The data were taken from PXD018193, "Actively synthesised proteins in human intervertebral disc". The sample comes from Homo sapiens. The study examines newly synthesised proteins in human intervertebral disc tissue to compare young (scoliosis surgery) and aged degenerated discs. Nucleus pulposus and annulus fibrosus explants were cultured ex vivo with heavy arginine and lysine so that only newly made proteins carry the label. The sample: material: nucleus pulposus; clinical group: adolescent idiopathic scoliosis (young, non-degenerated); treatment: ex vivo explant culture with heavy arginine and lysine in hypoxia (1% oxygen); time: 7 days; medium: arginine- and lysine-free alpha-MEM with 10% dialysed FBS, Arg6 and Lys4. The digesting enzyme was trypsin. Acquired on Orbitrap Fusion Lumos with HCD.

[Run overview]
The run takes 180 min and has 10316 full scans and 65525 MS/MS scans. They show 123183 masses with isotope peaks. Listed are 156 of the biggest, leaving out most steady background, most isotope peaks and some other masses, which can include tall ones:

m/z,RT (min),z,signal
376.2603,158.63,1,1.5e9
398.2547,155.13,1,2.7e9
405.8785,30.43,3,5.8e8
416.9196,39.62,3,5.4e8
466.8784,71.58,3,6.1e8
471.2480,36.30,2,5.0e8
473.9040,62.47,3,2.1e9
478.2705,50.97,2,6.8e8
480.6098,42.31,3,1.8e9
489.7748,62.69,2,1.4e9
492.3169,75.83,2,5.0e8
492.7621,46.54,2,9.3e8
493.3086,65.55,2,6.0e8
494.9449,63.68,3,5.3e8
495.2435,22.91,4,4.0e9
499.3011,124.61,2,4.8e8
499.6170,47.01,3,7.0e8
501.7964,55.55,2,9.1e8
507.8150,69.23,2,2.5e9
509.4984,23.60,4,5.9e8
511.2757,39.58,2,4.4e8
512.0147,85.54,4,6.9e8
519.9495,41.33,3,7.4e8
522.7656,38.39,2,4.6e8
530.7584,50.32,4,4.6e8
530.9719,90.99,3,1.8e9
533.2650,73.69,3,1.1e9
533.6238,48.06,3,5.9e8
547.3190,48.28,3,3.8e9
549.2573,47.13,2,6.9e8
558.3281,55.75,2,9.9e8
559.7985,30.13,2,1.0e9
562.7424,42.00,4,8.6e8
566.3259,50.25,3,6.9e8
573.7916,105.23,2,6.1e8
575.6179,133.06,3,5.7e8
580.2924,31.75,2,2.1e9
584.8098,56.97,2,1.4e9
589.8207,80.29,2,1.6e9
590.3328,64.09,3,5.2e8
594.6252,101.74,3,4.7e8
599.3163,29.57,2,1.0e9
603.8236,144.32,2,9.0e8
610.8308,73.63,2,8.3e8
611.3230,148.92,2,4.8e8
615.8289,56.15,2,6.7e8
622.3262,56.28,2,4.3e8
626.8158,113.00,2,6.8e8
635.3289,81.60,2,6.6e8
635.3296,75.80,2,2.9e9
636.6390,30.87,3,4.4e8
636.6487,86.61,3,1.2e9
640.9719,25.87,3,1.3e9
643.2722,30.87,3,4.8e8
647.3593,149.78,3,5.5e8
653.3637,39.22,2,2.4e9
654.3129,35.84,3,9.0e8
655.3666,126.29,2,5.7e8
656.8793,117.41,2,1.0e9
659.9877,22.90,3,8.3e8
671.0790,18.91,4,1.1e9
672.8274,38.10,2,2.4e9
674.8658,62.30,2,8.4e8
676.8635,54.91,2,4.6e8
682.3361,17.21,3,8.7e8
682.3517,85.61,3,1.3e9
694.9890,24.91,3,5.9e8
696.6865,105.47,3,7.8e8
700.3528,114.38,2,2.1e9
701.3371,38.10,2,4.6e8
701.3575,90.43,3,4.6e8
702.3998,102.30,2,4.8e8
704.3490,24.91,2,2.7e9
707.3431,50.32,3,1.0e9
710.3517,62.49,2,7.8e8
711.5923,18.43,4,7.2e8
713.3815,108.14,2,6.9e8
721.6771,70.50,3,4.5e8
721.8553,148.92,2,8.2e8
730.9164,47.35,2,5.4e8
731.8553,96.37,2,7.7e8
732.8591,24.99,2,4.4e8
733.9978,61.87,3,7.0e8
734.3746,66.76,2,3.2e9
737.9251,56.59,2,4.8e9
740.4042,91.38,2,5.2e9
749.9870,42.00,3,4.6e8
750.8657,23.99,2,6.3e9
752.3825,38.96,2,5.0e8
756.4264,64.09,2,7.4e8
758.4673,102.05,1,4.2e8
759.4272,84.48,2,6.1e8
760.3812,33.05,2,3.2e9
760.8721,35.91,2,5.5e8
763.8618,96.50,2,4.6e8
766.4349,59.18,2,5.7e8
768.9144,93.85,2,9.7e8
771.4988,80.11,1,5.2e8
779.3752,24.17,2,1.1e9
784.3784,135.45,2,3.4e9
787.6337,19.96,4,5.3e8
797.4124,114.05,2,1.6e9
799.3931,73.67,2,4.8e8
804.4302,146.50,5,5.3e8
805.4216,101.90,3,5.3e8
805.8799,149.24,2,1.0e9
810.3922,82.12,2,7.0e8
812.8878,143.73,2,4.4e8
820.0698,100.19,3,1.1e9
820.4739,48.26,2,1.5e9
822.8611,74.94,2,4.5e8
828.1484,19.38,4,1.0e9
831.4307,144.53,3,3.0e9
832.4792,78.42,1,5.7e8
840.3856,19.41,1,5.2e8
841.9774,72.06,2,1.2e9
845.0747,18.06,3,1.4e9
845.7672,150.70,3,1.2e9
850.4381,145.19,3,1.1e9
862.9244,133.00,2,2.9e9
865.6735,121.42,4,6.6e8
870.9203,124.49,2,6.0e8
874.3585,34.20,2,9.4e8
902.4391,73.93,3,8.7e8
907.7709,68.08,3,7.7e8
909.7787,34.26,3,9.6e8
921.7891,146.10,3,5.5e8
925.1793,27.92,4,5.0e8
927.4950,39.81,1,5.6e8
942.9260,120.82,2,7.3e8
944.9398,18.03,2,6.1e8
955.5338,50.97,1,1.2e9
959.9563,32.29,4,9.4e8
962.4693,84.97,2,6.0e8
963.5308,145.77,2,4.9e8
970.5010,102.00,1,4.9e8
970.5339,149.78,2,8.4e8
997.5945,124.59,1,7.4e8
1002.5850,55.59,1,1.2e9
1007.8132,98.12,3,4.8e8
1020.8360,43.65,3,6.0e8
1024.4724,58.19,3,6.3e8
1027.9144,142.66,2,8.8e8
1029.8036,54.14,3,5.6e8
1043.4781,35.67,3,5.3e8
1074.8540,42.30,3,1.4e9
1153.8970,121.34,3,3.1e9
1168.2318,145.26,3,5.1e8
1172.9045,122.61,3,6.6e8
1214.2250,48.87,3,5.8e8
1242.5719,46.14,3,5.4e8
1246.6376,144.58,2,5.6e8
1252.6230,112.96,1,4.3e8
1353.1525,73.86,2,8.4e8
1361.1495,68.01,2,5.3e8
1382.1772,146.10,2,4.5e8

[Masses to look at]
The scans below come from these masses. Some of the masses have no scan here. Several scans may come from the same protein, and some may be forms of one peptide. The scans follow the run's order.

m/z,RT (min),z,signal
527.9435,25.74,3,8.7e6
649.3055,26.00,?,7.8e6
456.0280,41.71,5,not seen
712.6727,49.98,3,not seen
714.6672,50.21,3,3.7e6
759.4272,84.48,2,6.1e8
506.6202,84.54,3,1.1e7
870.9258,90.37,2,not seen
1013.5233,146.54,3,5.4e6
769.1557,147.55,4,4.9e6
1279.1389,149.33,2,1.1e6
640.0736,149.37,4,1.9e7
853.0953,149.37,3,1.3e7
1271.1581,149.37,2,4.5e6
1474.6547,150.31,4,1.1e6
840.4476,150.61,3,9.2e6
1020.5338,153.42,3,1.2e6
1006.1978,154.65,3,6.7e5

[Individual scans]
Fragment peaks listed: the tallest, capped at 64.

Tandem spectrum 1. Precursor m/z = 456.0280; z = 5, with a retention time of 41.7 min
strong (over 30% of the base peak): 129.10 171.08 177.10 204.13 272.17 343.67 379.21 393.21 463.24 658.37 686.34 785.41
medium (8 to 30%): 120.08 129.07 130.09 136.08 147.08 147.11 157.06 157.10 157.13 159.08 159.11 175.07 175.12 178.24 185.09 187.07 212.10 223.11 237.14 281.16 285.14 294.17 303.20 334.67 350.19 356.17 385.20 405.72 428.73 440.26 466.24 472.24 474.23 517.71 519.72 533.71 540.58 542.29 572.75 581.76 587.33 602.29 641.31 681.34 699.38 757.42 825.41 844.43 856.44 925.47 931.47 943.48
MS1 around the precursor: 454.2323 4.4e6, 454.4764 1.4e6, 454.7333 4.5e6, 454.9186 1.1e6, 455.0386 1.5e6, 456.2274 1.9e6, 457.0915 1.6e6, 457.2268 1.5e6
Assigned peaks:
* 686.34 = b6
* 658.37 = y6
* 785.41 = b7
* 129.10 = y1-H2O
* 204.13 = y2
* 343.67 = b6^2
* 463.24 = b9-H2O^2
* 393.21 = b7^2
* 925.47 = b9-H2O
* 440.26 = y4
* 844.43 = y8
* 428.73 = b8^2
* 474.23 = y14^3
* 303.20 = y3
* 147.11 = y1
* 757.42 = a7
* 856.44 = b8
* 587.33 = y5
* 147.08 = internal SS-CO
* 356.17 = internal AFH
* 120.08 = immonium F
* 130.09 = y1-NH3
* 334.67 = b6-H2O^2
* 237.14 = internal HV
* 285.14 = internal FH
* 931.47 = y9
* 466.24 = y9^2
* 943.48 = b9
* 159.08 = internal AS
* 294.17 = b2
* 157.10 = internal GV
* 157.06 = internal SS-H2O
* 542.29 = b4
* 175.07 = internal SS
* 187.07 = internal GE
* 385.20 = y7-H2O^2
* 472.24 = b9^2
Call: RHTFSGVASVESSSGEAFHVGK
Confidence: confident
Alternative assignments: none found

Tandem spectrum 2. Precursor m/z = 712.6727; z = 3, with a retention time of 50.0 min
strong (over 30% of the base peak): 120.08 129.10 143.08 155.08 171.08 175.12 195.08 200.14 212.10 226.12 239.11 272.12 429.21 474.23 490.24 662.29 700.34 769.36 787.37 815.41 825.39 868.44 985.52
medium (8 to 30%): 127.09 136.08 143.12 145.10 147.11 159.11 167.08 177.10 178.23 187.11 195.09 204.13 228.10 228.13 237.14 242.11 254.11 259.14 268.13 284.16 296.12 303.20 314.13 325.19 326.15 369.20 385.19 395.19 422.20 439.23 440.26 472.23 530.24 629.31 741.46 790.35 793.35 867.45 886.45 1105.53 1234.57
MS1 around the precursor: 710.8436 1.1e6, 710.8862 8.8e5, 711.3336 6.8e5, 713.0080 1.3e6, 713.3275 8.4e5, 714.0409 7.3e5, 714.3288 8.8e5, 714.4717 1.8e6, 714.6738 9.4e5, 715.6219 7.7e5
Assigned peaks: nothing assigned
Call: unknown

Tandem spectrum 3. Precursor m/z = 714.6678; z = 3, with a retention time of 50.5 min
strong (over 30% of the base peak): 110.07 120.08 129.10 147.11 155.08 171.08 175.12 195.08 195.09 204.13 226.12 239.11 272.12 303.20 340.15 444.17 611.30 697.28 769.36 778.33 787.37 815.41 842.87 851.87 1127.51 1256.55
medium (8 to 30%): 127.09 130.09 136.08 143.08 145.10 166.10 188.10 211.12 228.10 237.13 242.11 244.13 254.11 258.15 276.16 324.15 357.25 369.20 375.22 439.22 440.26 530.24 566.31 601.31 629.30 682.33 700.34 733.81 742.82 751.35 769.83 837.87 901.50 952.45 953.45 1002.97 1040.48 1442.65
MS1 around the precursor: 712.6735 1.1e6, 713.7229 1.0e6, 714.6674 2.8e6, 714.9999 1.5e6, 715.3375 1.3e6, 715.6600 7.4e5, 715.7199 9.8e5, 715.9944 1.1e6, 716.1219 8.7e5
Against scan 1, this peptide measures about 134.12 Da lighter. Recurring here: that scan's y1, y2, y3 and y4.
Assigned peaks:
* 239.11 = b2
* 110.07 = immonium H
* 204.13 = y2
* 129.10 = y1-H2O
* 769.36 = b8-H2O
* 120.08 = immonium F
* 303.20 = y3
* 1127.51 = y11
* 147.11 = y1
* 226.12 = internal SGV-H2O
* 1256.55 = y12
* 611.30 = b6-H2O
* 778.33 = b16^2
* 787.37 = b8
* 842.87 = b17-H2O^2
* 851.87 = b17^2
* 700.34 = b7
* 953.45 = y9
* 258.15 = internal VAS
* 130.09 = y1-NH3
* 440.26 = y4
* 742.82 = b15^2
* 733.81 = b15-H2O^2
* 952.45 = y19^2
* 211.12 = a2
* 682.33 = b7-H2O
* 1040.48 = y10
* 1002.97 = y20^2
* 1442.65 = y14
* 530.24 = b5
* 244.13 = internal SGV
* 237.13 = internal HV
Call: HTFSGVASVESSSGEAFHVGK with a sodium ion in place of a proton (+21.982 Da) (unlocalised)
Confidence: fairly confident
Alternative assignments: none found

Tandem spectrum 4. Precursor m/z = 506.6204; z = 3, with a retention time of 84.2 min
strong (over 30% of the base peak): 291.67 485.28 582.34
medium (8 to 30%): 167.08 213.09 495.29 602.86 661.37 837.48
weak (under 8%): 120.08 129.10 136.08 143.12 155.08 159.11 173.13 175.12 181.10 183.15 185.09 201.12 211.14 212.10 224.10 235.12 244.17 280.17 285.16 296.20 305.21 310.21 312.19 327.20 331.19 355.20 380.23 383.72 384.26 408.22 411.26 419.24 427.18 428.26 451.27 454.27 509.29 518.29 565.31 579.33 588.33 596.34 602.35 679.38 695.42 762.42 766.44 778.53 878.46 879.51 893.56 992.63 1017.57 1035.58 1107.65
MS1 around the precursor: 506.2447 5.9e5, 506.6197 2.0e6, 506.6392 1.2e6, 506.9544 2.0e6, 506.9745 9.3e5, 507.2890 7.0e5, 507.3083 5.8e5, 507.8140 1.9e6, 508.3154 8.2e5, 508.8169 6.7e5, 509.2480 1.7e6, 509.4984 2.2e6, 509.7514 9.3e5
Assigned peaks:
* 582.34 = y6
* 291.67 = y6^2
* 485.28 = y5
* 495.29 = internal PIVGQ
* 167.08 = internal PS-H2O
* 211.14 = internal PI
* 175.12 = y1
* 183.15 = internal PI-CO
* 879.51 = y9
* 428.26 = y4
* 310.21 = internal PIV
* 173.13 = internal SI-CO
* 355.20 = b3
* 565.31 = y6-NH3
* 185.09 = internal PS
* 201.12 = internal SI
* 224.10 = b2-H2O
* 695.42 = y7
* 285.16 = internal VGQ
* 155.08 = internal PG
* 454.27 = b4
* 212.10 = internal PGG
* 327.20 = a3
* 408.22 = internal PGGPV
Call: [Carbamyl]-TPIVGQPSIPGGPVR
Confidence: fairly confident
Alternative assignments: none found

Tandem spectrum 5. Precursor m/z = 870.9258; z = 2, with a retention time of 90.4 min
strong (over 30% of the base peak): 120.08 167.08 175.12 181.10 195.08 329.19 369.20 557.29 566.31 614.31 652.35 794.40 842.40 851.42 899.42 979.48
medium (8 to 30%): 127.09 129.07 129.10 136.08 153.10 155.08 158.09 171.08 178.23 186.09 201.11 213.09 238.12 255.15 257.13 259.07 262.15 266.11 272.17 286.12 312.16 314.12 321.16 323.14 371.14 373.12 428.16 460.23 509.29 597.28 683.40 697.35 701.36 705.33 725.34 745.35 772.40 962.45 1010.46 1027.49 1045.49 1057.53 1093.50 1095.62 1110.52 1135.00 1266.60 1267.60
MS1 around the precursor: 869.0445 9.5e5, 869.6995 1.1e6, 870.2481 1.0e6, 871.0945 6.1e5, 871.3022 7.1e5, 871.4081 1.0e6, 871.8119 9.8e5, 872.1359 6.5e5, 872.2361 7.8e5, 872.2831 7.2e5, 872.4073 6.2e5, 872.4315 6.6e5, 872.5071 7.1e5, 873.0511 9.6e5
Assigned peaks:
* 175.12 = y1
* 1095.62 = y10
* 701.36 = y6
* 158.09 = y1-NH3
* 262.15 = y2
* 772.40 = y7
Call: LC[Carbamidomethyl]PDC[Carbamidomethyl]PLLAPLNDSR
Confidence: fairly confident
Alternative assignments: none found

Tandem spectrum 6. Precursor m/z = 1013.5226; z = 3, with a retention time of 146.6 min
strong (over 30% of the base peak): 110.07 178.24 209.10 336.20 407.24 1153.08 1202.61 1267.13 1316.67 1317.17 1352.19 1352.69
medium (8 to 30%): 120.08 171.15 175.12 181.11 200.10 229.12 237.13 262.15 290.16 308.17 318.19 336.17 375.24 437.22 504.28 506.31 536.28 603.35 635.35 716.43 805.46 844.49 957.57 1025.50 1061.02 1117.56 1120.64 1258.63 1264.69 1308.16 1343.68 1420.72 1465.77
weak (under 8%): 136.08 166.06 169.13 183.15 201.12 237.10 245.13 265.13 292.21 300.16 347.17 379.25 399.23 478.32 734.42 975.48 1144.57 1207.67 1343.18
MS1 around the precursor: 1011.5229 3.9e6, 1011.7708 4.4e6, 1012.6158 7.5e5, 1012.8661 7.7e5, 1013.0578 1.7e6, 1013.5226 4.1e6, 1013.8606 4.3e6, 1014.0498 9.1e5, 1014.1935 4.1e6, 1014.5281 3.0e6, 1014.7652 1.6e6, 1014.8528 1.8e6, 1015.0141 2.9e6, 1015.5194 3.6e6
Assigned peaks:
* 1352.69 = y25^2+i
* 336.20 = b3
* 1317.17 = y24^2+i
* 1352.19 = y25^2
* 209.10 = internal HA
* 1316.67 = y24^2
* 110.07 = immonium H
* 1267.13 = y23^2
* 407.24 = b4
* 1153.08 = y21^2
* 1202.61 = y22^2
* 175.12 = y1
* 375.24 = y3
* 308.17 = internal VHA
* 506.31 = b5
* 1117.56 = y20^2
* 635.35 = b6
* 1343.68 = y25-NH3^2
* 181.11 = internal HA-CO
* 504.28 = y4
* 1061.02 = y19^2
* 437.22 = internal HAVE
* 1465.77 = y13
* 262.15 = y2
* 716.43 = y6
* 603.35 = y5
* 120.08 = immonium F
* 318.19 = b3-H2O
* 957.57 = y8
* 844.49 = y7
* 1264.69 = y11
* 1420.72 = y26^2
* 237.13 = internal VH
* 805.46 = b8
* 1308.16 = y24-NH3^2
* 171.15 = a2
* 229.12 = internal VE
* 1025.50 = y18^2
* 1120.64 = y9
* 734.42 = b7
* 379.25 = a4
* 1343.18 = y25-H2O^2
* 1207.67 = y10
* 136.08 = immonium Y
* 1144.57 = y21-NH3^2
* 300.16 = internal AVE
* 478.32 = a5
* 245.13 = y2-NH3
* 201.12 = internal IS
* 399.23 = internal AVEV
Call: VVHAVEVALATFNAESNGSYLQLVEISR + a sodium ion in place of a proton (+21.982 Da) (site open)
Confidence: fairly confident
Alternative assignments: none found

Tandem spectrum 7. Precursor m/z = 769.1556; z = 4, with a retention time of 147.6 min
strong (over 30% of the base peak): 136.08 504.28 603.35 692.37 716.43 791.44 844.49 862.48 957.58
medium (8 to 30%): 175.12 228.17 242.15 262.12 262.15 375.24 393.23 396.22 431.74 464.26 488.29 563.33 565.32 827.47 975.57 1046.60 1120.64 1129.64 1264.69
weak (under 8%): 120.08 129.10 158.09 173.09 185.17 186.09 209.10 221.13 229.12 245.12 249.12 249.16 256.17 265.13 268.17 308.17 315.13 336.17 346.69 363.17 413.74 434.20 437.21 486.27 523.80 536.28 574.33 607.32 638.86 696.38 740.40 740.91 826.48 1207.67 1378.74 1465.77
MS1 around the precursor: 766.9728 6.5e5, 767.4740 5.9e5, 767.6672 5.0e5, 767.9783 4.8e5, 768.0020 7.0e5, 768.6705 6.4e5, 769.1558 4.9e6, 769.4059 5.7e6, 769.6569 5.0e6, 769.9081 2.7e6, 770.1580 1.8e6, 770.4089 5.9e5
Compared with scan 6, this peptide measures about 35.05 Da heavier. The peaks in common include that scan's y5, y6, y7, y8, y9, y10, y11 and y13.
Assigned peaks:
* 862.48 = b8
* 603.35 = y5
* 716.43 = y6
* 844.49 = y7
* 504.28 = y4
* 791.44 = b7
* 692.37 = b6
* 136.08 = immonium Y
* 957.58 = y8
* 975.57 = b9
* 375.24 = y3
* 464.26 = b4
* 563.33 = b5
* 431.74 = b8^2
* 262.15 = y2
* 827.47 = y7-NH3
* 396.22 = b7^2
* 393.23 = b3
* 175.12 = y1
* 1120.64 = y9
* 1046.60 = b10
* 488.29 = b9^2
* 242.15 = internal LQ
* 1129.64 = b11-H2O
* 228.17 = a2
* 262.12 = internal FN
* 1264.69 = y11
* 565.32 = b11-H2O^2
* 826.48 = y7-H2O
* 413.74 = y7-H2O^2
* 129.10 = a1
* 740.91 = b14^2+i
* 120.08 = immonium F
* 221.13 = internal TF-CO
* 186.09 = internal NA
* 740.40 = b14^2
* 245.12 = y2-NH3
* 1465.77 = y13
* 523.80 = b10^2
* 315.13 = internal NAE
* 1207.67 = y10
* 434.20 = internal ATFN
* 158.09 = y1-NH3
* 346.69 = b6^2
* 229.12 = internal VE
* 363.17 = internal TFN
* 574.33 = b11^2
* 486.27 = y4-H2O
* 437.21 = internal HAVE
* 256.17 = b2
* 249.12 = internal TF
* 1378.74 = y12
* 209.10 = internal HA
* 308.17 = internal VHA
* 173.09 = internal AT
* 638.86 = b12-H2O^2
Call: [Carbamidomethyl]-VVHAVEVALATFNAESNGSYLQLVEISR
Confidence: leaning
Alternative assignments: none found

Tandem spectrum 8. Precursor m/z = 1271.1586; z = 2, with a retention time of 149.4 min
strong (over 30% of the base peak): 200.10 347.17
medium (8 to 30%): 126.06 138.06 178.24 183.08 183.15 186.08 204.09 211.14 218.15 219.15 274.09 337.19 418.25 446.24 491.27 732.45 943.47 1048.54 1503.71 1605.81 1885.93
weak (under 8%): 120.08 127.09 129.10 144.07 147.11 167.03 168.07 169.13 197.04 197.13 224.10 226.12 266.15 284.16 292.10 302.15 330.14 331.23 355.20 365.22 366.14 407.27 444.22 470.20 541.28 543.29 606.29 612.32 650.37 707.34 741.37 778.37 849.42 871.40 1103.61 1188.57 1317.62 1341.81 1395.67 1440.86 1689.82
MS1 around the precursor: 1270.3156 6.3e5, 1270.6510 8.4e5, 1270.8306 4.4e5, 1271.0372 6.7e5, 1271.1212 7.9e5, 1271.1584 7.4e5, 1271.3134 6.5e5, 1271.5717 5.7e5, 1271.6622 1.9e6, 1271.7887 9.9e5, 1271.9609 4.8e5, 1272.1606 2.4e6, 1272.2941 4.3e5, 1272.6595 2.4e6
Assigned peaks: nothing assigned
Call: no confident match

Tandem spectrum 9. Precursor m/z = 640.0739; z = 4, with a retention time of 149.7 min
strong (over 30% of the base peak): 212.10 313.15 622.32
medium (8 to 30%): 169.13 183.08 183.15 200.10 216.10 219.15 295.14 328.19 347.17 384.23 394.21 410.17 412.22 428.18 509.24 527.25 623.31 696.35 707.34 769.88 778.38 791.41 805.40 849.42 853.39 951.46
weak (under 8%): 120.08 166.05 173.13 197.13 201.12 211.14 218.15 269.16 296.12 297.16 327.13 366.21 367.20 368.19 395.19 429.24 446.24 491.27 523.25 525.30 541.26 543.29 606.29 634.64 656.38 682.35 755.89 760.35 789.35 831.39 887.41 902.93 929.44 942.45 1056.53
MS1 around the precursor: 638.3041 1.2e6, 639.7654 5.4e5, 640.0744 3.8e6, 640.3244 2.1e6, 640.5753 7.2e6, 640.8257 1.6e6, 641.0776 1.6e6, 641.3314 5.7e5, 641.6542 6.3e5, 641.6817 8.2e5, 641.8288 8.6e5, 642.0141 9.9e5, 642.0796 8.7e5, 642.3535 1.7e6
Assigned peaks:
* 295.14 = y5-NH3^2
* 951.46 = y18^2
* 200.10 = b2
* 853.39 = y16^2
* 347.17 = b3
* 849.42 = y8
* 707.34 = y6
* 183.08 = b2-NH3
* 778.38 = y7
* 201.12 = y2-NH3
* 120.08 = immonium F
* 1056.53 = y20^2
* 942.45 = y18-H2O^2
* 491.27 = y4
* 446.24 = b4
* 902.93 = y17^2
* 606.29 = y5
* 656.38 = b6
* 760.35 = y14^2
* 218.15 = y2
Call: AQFVPLPVSVSVEFAVAATDC[Carbamidomethyl]IAK + a calcium ion in place of two protons (+37.947 Da) (site open)
Confidence: fairly confident
Alternative assignments: none found

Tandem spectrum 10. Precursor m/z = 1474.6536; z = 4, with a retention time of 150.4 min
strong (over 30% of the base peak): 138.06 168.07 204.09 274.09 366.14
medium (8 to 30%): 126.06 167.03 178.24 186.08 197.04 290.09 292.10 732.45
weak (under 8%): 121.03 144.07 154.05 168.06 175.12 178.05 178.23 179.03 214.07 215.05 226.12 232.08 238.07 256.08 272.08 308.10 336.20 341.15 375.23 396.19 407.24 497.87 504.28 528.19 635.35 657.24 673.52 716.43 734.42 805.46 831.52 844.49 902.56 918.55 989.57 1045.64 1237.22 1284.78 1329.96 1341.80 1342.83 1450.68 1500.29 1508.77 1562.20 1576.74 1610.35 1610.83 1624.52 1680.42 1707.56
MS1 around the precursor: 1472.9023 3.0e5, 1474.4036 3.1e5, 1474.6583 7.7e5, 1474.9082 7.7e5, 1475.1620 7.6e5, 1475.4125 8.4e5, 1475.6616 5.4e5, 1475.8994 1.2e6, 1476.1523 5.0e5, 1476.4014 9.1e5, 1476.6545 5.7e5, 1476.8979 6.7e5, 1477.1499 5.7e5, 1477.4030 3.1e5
Assigned peaks:
* 204.09 = HexNAc
* 138.06 = HexNAc fragment
* 274.09 = NeuAc-H2O
* 366.14 = HexHexNAc
* 168.07 = HexNAc-2H2O
* 186.08 = HexNAc-H2O
* 292.10 = NeuAc
* 290.09 = NeuGc-H2O
* 144.07 = HexNAc fragment
* 805.46 = b8
* 989.57 = b10
* 635.35 = b6
* 657.24 = HexHexNAcNeuAc
* 734.42 = b7
* 175.12 = y1
* 308.10 = NeuGc
* 918.55 = b9
* 407.24 = b4
* 504.28 = y4
* 528.19 = Hex2HexNAc
* 375.23 = y3
* 844.49 = y7
* 716.43 = y6
* 336.20 = b3
* 1610.35 = Y1^2
* 1508.77 = Y0^2
Call: VVHAVEVALATFNAESN[Glycan:HexNAc5Hex6NeuAc2NeuGc1]GSYLQLVEISR with an M+2 precursor
Confidence: fairly confident
Alternative assignments: none found

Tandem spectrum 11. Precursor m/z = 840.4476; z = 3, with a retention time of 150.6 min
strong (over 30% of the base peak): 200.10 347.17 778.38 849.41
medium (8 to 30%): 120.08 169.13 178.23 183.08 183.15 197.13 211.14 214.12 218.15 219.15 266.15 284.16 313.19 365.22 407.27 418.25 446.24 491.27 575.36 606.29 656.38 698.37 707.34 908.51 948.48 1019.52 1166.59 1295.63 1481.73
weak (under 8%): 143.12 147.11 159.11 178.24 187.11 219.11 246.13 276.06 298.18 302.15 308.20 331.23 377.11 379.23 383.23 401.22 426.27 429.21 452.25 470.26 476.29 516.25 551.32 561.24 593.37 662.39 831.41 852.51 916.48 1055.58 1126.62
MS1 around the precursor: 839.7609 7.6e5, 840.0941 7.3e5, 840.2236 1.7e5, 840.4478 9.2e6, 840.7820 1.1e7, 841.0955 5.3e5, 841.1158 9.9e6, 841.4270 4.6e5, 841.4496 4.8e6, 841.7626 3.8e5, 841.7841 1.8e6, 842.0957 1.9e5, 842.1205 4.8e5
Relative to scan 9, the neutral mass is about 37.95 Da lighter. Recurring here: that scan's b4, b6, y2, y4, y5, y6, y7 and y8.
Assigned peaks:
* 200.10 = b2
* 347.17 = b3
* 849.41 = y8
* 778.38 = y7
* 948.48 = y9
* 120.08 = immonium F
* 707.34 = y6
* 183.08 = b2-NH3
* 491.27 = y4
* 1019.52 = y10
* 446.24 = b4
* 407.27 = internal VPLP
* 218.15 = y2
* 606.29 = y5
* 266.15 = internal PVS-H2O
* 284.16 = internal PVS
* 211.14 = internal PL
* 418.25 = a4
* 169.13 = internal VP-CO
* 1295.63 = y12
* 1166.59 = y11
* 313.19 = internal AVAA
* 183.15 = internal PL-CO
* 197.13 = internal VP
* 1481.73 = y14
* 656.38 = b6
* 383.23 = internal PVSV
* 377.11 = internal TDC[Carbamidomethyl]
* 331.23 = y3
* 147.11 = y1
* 593.37 = internal PLPVSV
* 308.20 = internal PLP
* 852.51 = b8
* 831.41 = y8-H2O
* 276.06 = internal DC[Carbamidomethyl]
* 470.26 = internal PVSVS
* 429.21 = b4-NH3
* 219.11 = internal FA
* 159.11 = internal VS-CO
* 187.11 = internal VS
Call: AQFVPLPVSVSVEFAVAATDC[Carbamidomethyl]IAK
Confidence: confident
Alternative assignments: none found

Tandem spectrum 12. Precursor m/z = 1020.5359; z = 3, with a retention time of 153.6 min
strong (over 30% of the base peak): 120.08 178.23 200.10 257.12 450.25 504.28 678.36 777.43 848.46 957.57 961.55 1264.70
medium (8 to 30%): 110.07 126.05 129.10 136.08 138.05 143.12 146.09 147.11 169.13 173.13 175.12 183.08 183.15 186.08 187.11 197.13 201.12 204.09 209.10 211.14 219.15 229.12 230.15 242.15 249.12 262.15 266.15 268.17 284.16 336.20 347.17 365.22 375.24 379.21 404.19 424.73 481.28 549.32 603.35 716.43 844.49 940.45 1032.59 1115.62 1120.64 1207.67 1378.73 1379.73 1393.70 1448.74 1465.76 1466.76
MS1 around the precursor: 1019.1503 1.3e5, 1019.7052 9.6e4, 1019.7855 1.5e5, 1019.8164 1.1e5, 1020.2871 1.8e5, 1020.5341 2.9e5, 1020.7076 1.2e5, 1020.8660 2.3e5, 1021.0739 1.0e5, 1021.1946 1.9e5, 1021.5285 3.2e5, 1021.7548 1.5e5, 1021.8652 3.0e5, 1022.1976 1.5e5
Relative to scan 6, this peptide measures about 21.04 Da heavier. The peaks in common include that scan's y4, y5, y6, y7, y8, y9, y10 and y11.
Assigned peaks:
* 848.46 = b8
* 120.08 = immonium F
* 504.28 = y4
* 678.36 = b6
* 777.43 = b7
* 957.57 = y8
* 450.25 = b4
* 961.55 = b9
* 1264.70 = y11
* 603.35 = y5
* 716.43 = y6
* 379.21 = b3
* 844.49 = y7
* 175.12 = y1
* 136.08 = immonium Y
* 549.32 = b5
* 110.07 = immonium H
* 375.24 = y3
* 1120.64 = y9
* 262.15 = y2
* 1032.59 = b10
* 424.73 = b8^2
* 1115.62 = b11-H2O
* 1207.67 = y10
* 201.12 = internal IS
* 229.12 = internal VE
* 209.10 = internal HA
* 249.12 = internal TF
* 242.15 = b2
* 173.13 = internal IS-CO
* 1379.73 = y12+i
* 481.28 = b9^2
* 1378.73 = y12
Call: [Carbamyl]-VVHAVEVALATFNAESNGSYLQLVEISR
Confidence: fairly confident
Alternative assignments: none found

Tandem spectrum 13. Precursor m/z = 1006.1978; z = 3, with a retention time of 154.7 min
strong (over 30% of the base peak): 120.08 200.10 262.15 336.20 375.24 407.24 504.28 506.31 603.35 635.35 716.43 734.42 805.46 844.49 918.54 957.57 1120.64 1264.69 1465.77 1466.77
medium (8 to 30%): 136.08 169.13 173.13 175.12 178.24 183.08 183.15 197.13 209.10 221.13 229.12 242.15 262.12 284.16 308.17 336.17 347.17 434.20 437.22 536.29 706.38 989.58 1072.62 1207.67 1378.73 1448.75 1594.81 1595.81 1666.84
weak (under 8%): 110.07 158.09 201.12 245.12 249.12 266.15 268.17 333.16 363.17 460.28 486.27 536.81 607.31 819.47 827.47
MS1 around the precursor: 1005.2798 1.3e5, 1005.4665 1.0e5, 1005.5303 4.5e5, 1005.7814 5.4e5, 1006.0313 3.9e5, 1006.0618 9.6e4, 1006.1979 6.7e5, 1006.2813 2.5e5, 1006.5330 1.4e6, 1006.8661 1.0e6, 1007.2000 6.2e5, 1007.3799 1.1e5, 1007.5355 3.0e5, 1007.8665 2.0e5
Compared with scan 6, this peptide measures about 21.97 Da lighter. Recurring here: scan 6's y5, y6, y7, y8, y9, y10, y11 and y13.
Assigned peaks:
* 805.46 = b8
* 504.28 = y4
* 734.42 = b7
* 635.35 = b6
* 407.24 = b4
* 716.43 = y6
* 957.57 = y8
* 120.08 = immonium F
* 918.54 = b9
* 336.20 = b3
* 603.35 = y5
* 844.49 = y7
* 1264.69 = y11
* 262.15 = y2
* 1466.77 = y13+i
* 1120.64 = y9
* 506.31 = b5
* 375.24 = y3
* 1465.77 = y13
* 989.58 = b10
* 175.12 = y1
* 1378.73 = y12
* 1207.67 = y10
* 262.12 = internal FN
* 1595.81 = y14+i
* 209.10 = internal HA
* 1072.62 = b11-H2O
* 1594.81 = y14
* 221.13 = internal TF-CO
* 308.17 = internal VHA
* 229.12 = internal VE
* 136.08 = immonium Y
* 437.22 = internal HAVE
* 242.15 = internal LQ
* 1448.75 = y13-NH3
* 173.13 = internal IS-CO
* 434.20 = internal ATFN
* 363.17 = internal TFN
* 110.07 = immonium H
* 201.12 = internal IS
* 486.27 = y4-H2O
* 158.09 = y1-NH3
* 827.47 = y7-NH3
* 333.16 = internal FNA
* 245.12 = y2-NH3
* 536.81 = b11-H2O^2
* 249.12 = internal TF
Call: VVHAVEVALATFNAESNGSYLQLVEISR
Confidence: confident
Alternative assignments: none found

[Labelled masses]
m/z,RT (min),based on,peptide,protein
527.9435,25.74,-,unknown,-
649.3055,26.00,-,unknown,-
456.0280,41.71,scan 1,RHTFSGVASVESSSGEAFHVGK,"AHSG of Bos taurus, a contaminant"
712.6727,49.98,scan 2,unknown,-
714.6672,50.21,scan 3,HTFSGVASVESSSGEAFHVGK with a sodium ion in place of a proton (+21.982 Da); the site is not settled,"AHSG of Bos taurus, a contaminant"
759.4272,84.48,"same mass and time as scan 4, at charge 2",[Carbamyl]-TPIVGQPSIPGGPVR,"AHSG of Bos taurus, a contaminant"
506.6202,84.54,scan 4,[Carbamyl]-TPIVGQPSIPGGPVR,"AHSG of Bos taurus, a contaminant"
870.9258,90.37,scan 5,LC[Carbamidomethyl]PDC[Carbamidomethyl]PLLAPLNDSR,"AHSG of Bos taurus, a contaminant"
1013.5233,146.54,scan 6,"VVHAVEVALATFNAESNGSYLQLVEISR, carrying a sodium ion in place of a proton (+21.982 Da) at an undetermined site","AHSG of Bos taurus, a contaminant"
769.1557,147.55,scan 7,[Carbamidomethyl]-VVHAVEVALATFNAESNGSYLQLVEISR (uncertain),"AHSG of Bos taurus, a contaminant, if the peptide is right"
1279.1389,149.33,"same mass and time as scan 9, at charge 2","AQFVPLPVSVSVEFAVAATDC[Carbamidomethyl]IAK and a calcium ion in place of two protons (+37.947 Da), position not fixed by the fragments","AHSG of Bos taurus, a contaminant"
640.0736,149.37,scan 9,AQFVPLPVSVSVEFAVAATDC[Carbamidomethyl]IAK with a calcium ion in place of two protons (+37.947 Da); the site is not settled,"AHSG of Bos taurus, a contaminant"
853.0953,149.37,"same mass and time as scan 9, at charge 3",AQFVPLPVSVSVEFAVAATDC[Carbamidomethyl]IAK with a calcium ion in place of two protons (+37.947 Da) (unlocalised),"AHSG of Bos taurus, a contaminant"
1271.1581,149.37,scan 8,unknown,-
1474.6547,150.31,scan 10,VVHAVEVALATFNAESN[Glycan:HexNAc5Hex6NeuAc2NeuGc1]GSYLQLVEISR with an M+2 precursor,"AHSG of Bos taurus, a contaminant"
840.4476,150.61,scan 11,AQFVPLPVSVSVEFAVAATDC[Carbamidomethyl]IAK,"AHSG of Bos taurus, a contaminant"
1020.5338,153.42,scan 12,[Carbamyl]-VVHAVEVALATFNAESNGSYLQLVEISR,"AHSG of Bos taurus, a contaminant"
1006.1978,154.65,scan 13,VVHAVEVALATFNAESNGSYLQLVEISR,"AHSG of Bos taurus, a contaminant"

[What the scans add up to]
- Scans 1, 3, 4, 5, 6, 9, 10, 11, 12 and 13: 6 peptides of Alpha-2-HS-glycoprotein (AHSG, P12763, Bos taurus), a common contaminant. These scans cover residues 145-211 and 312-348 of its 359 residues. Scan 7 may belong here too.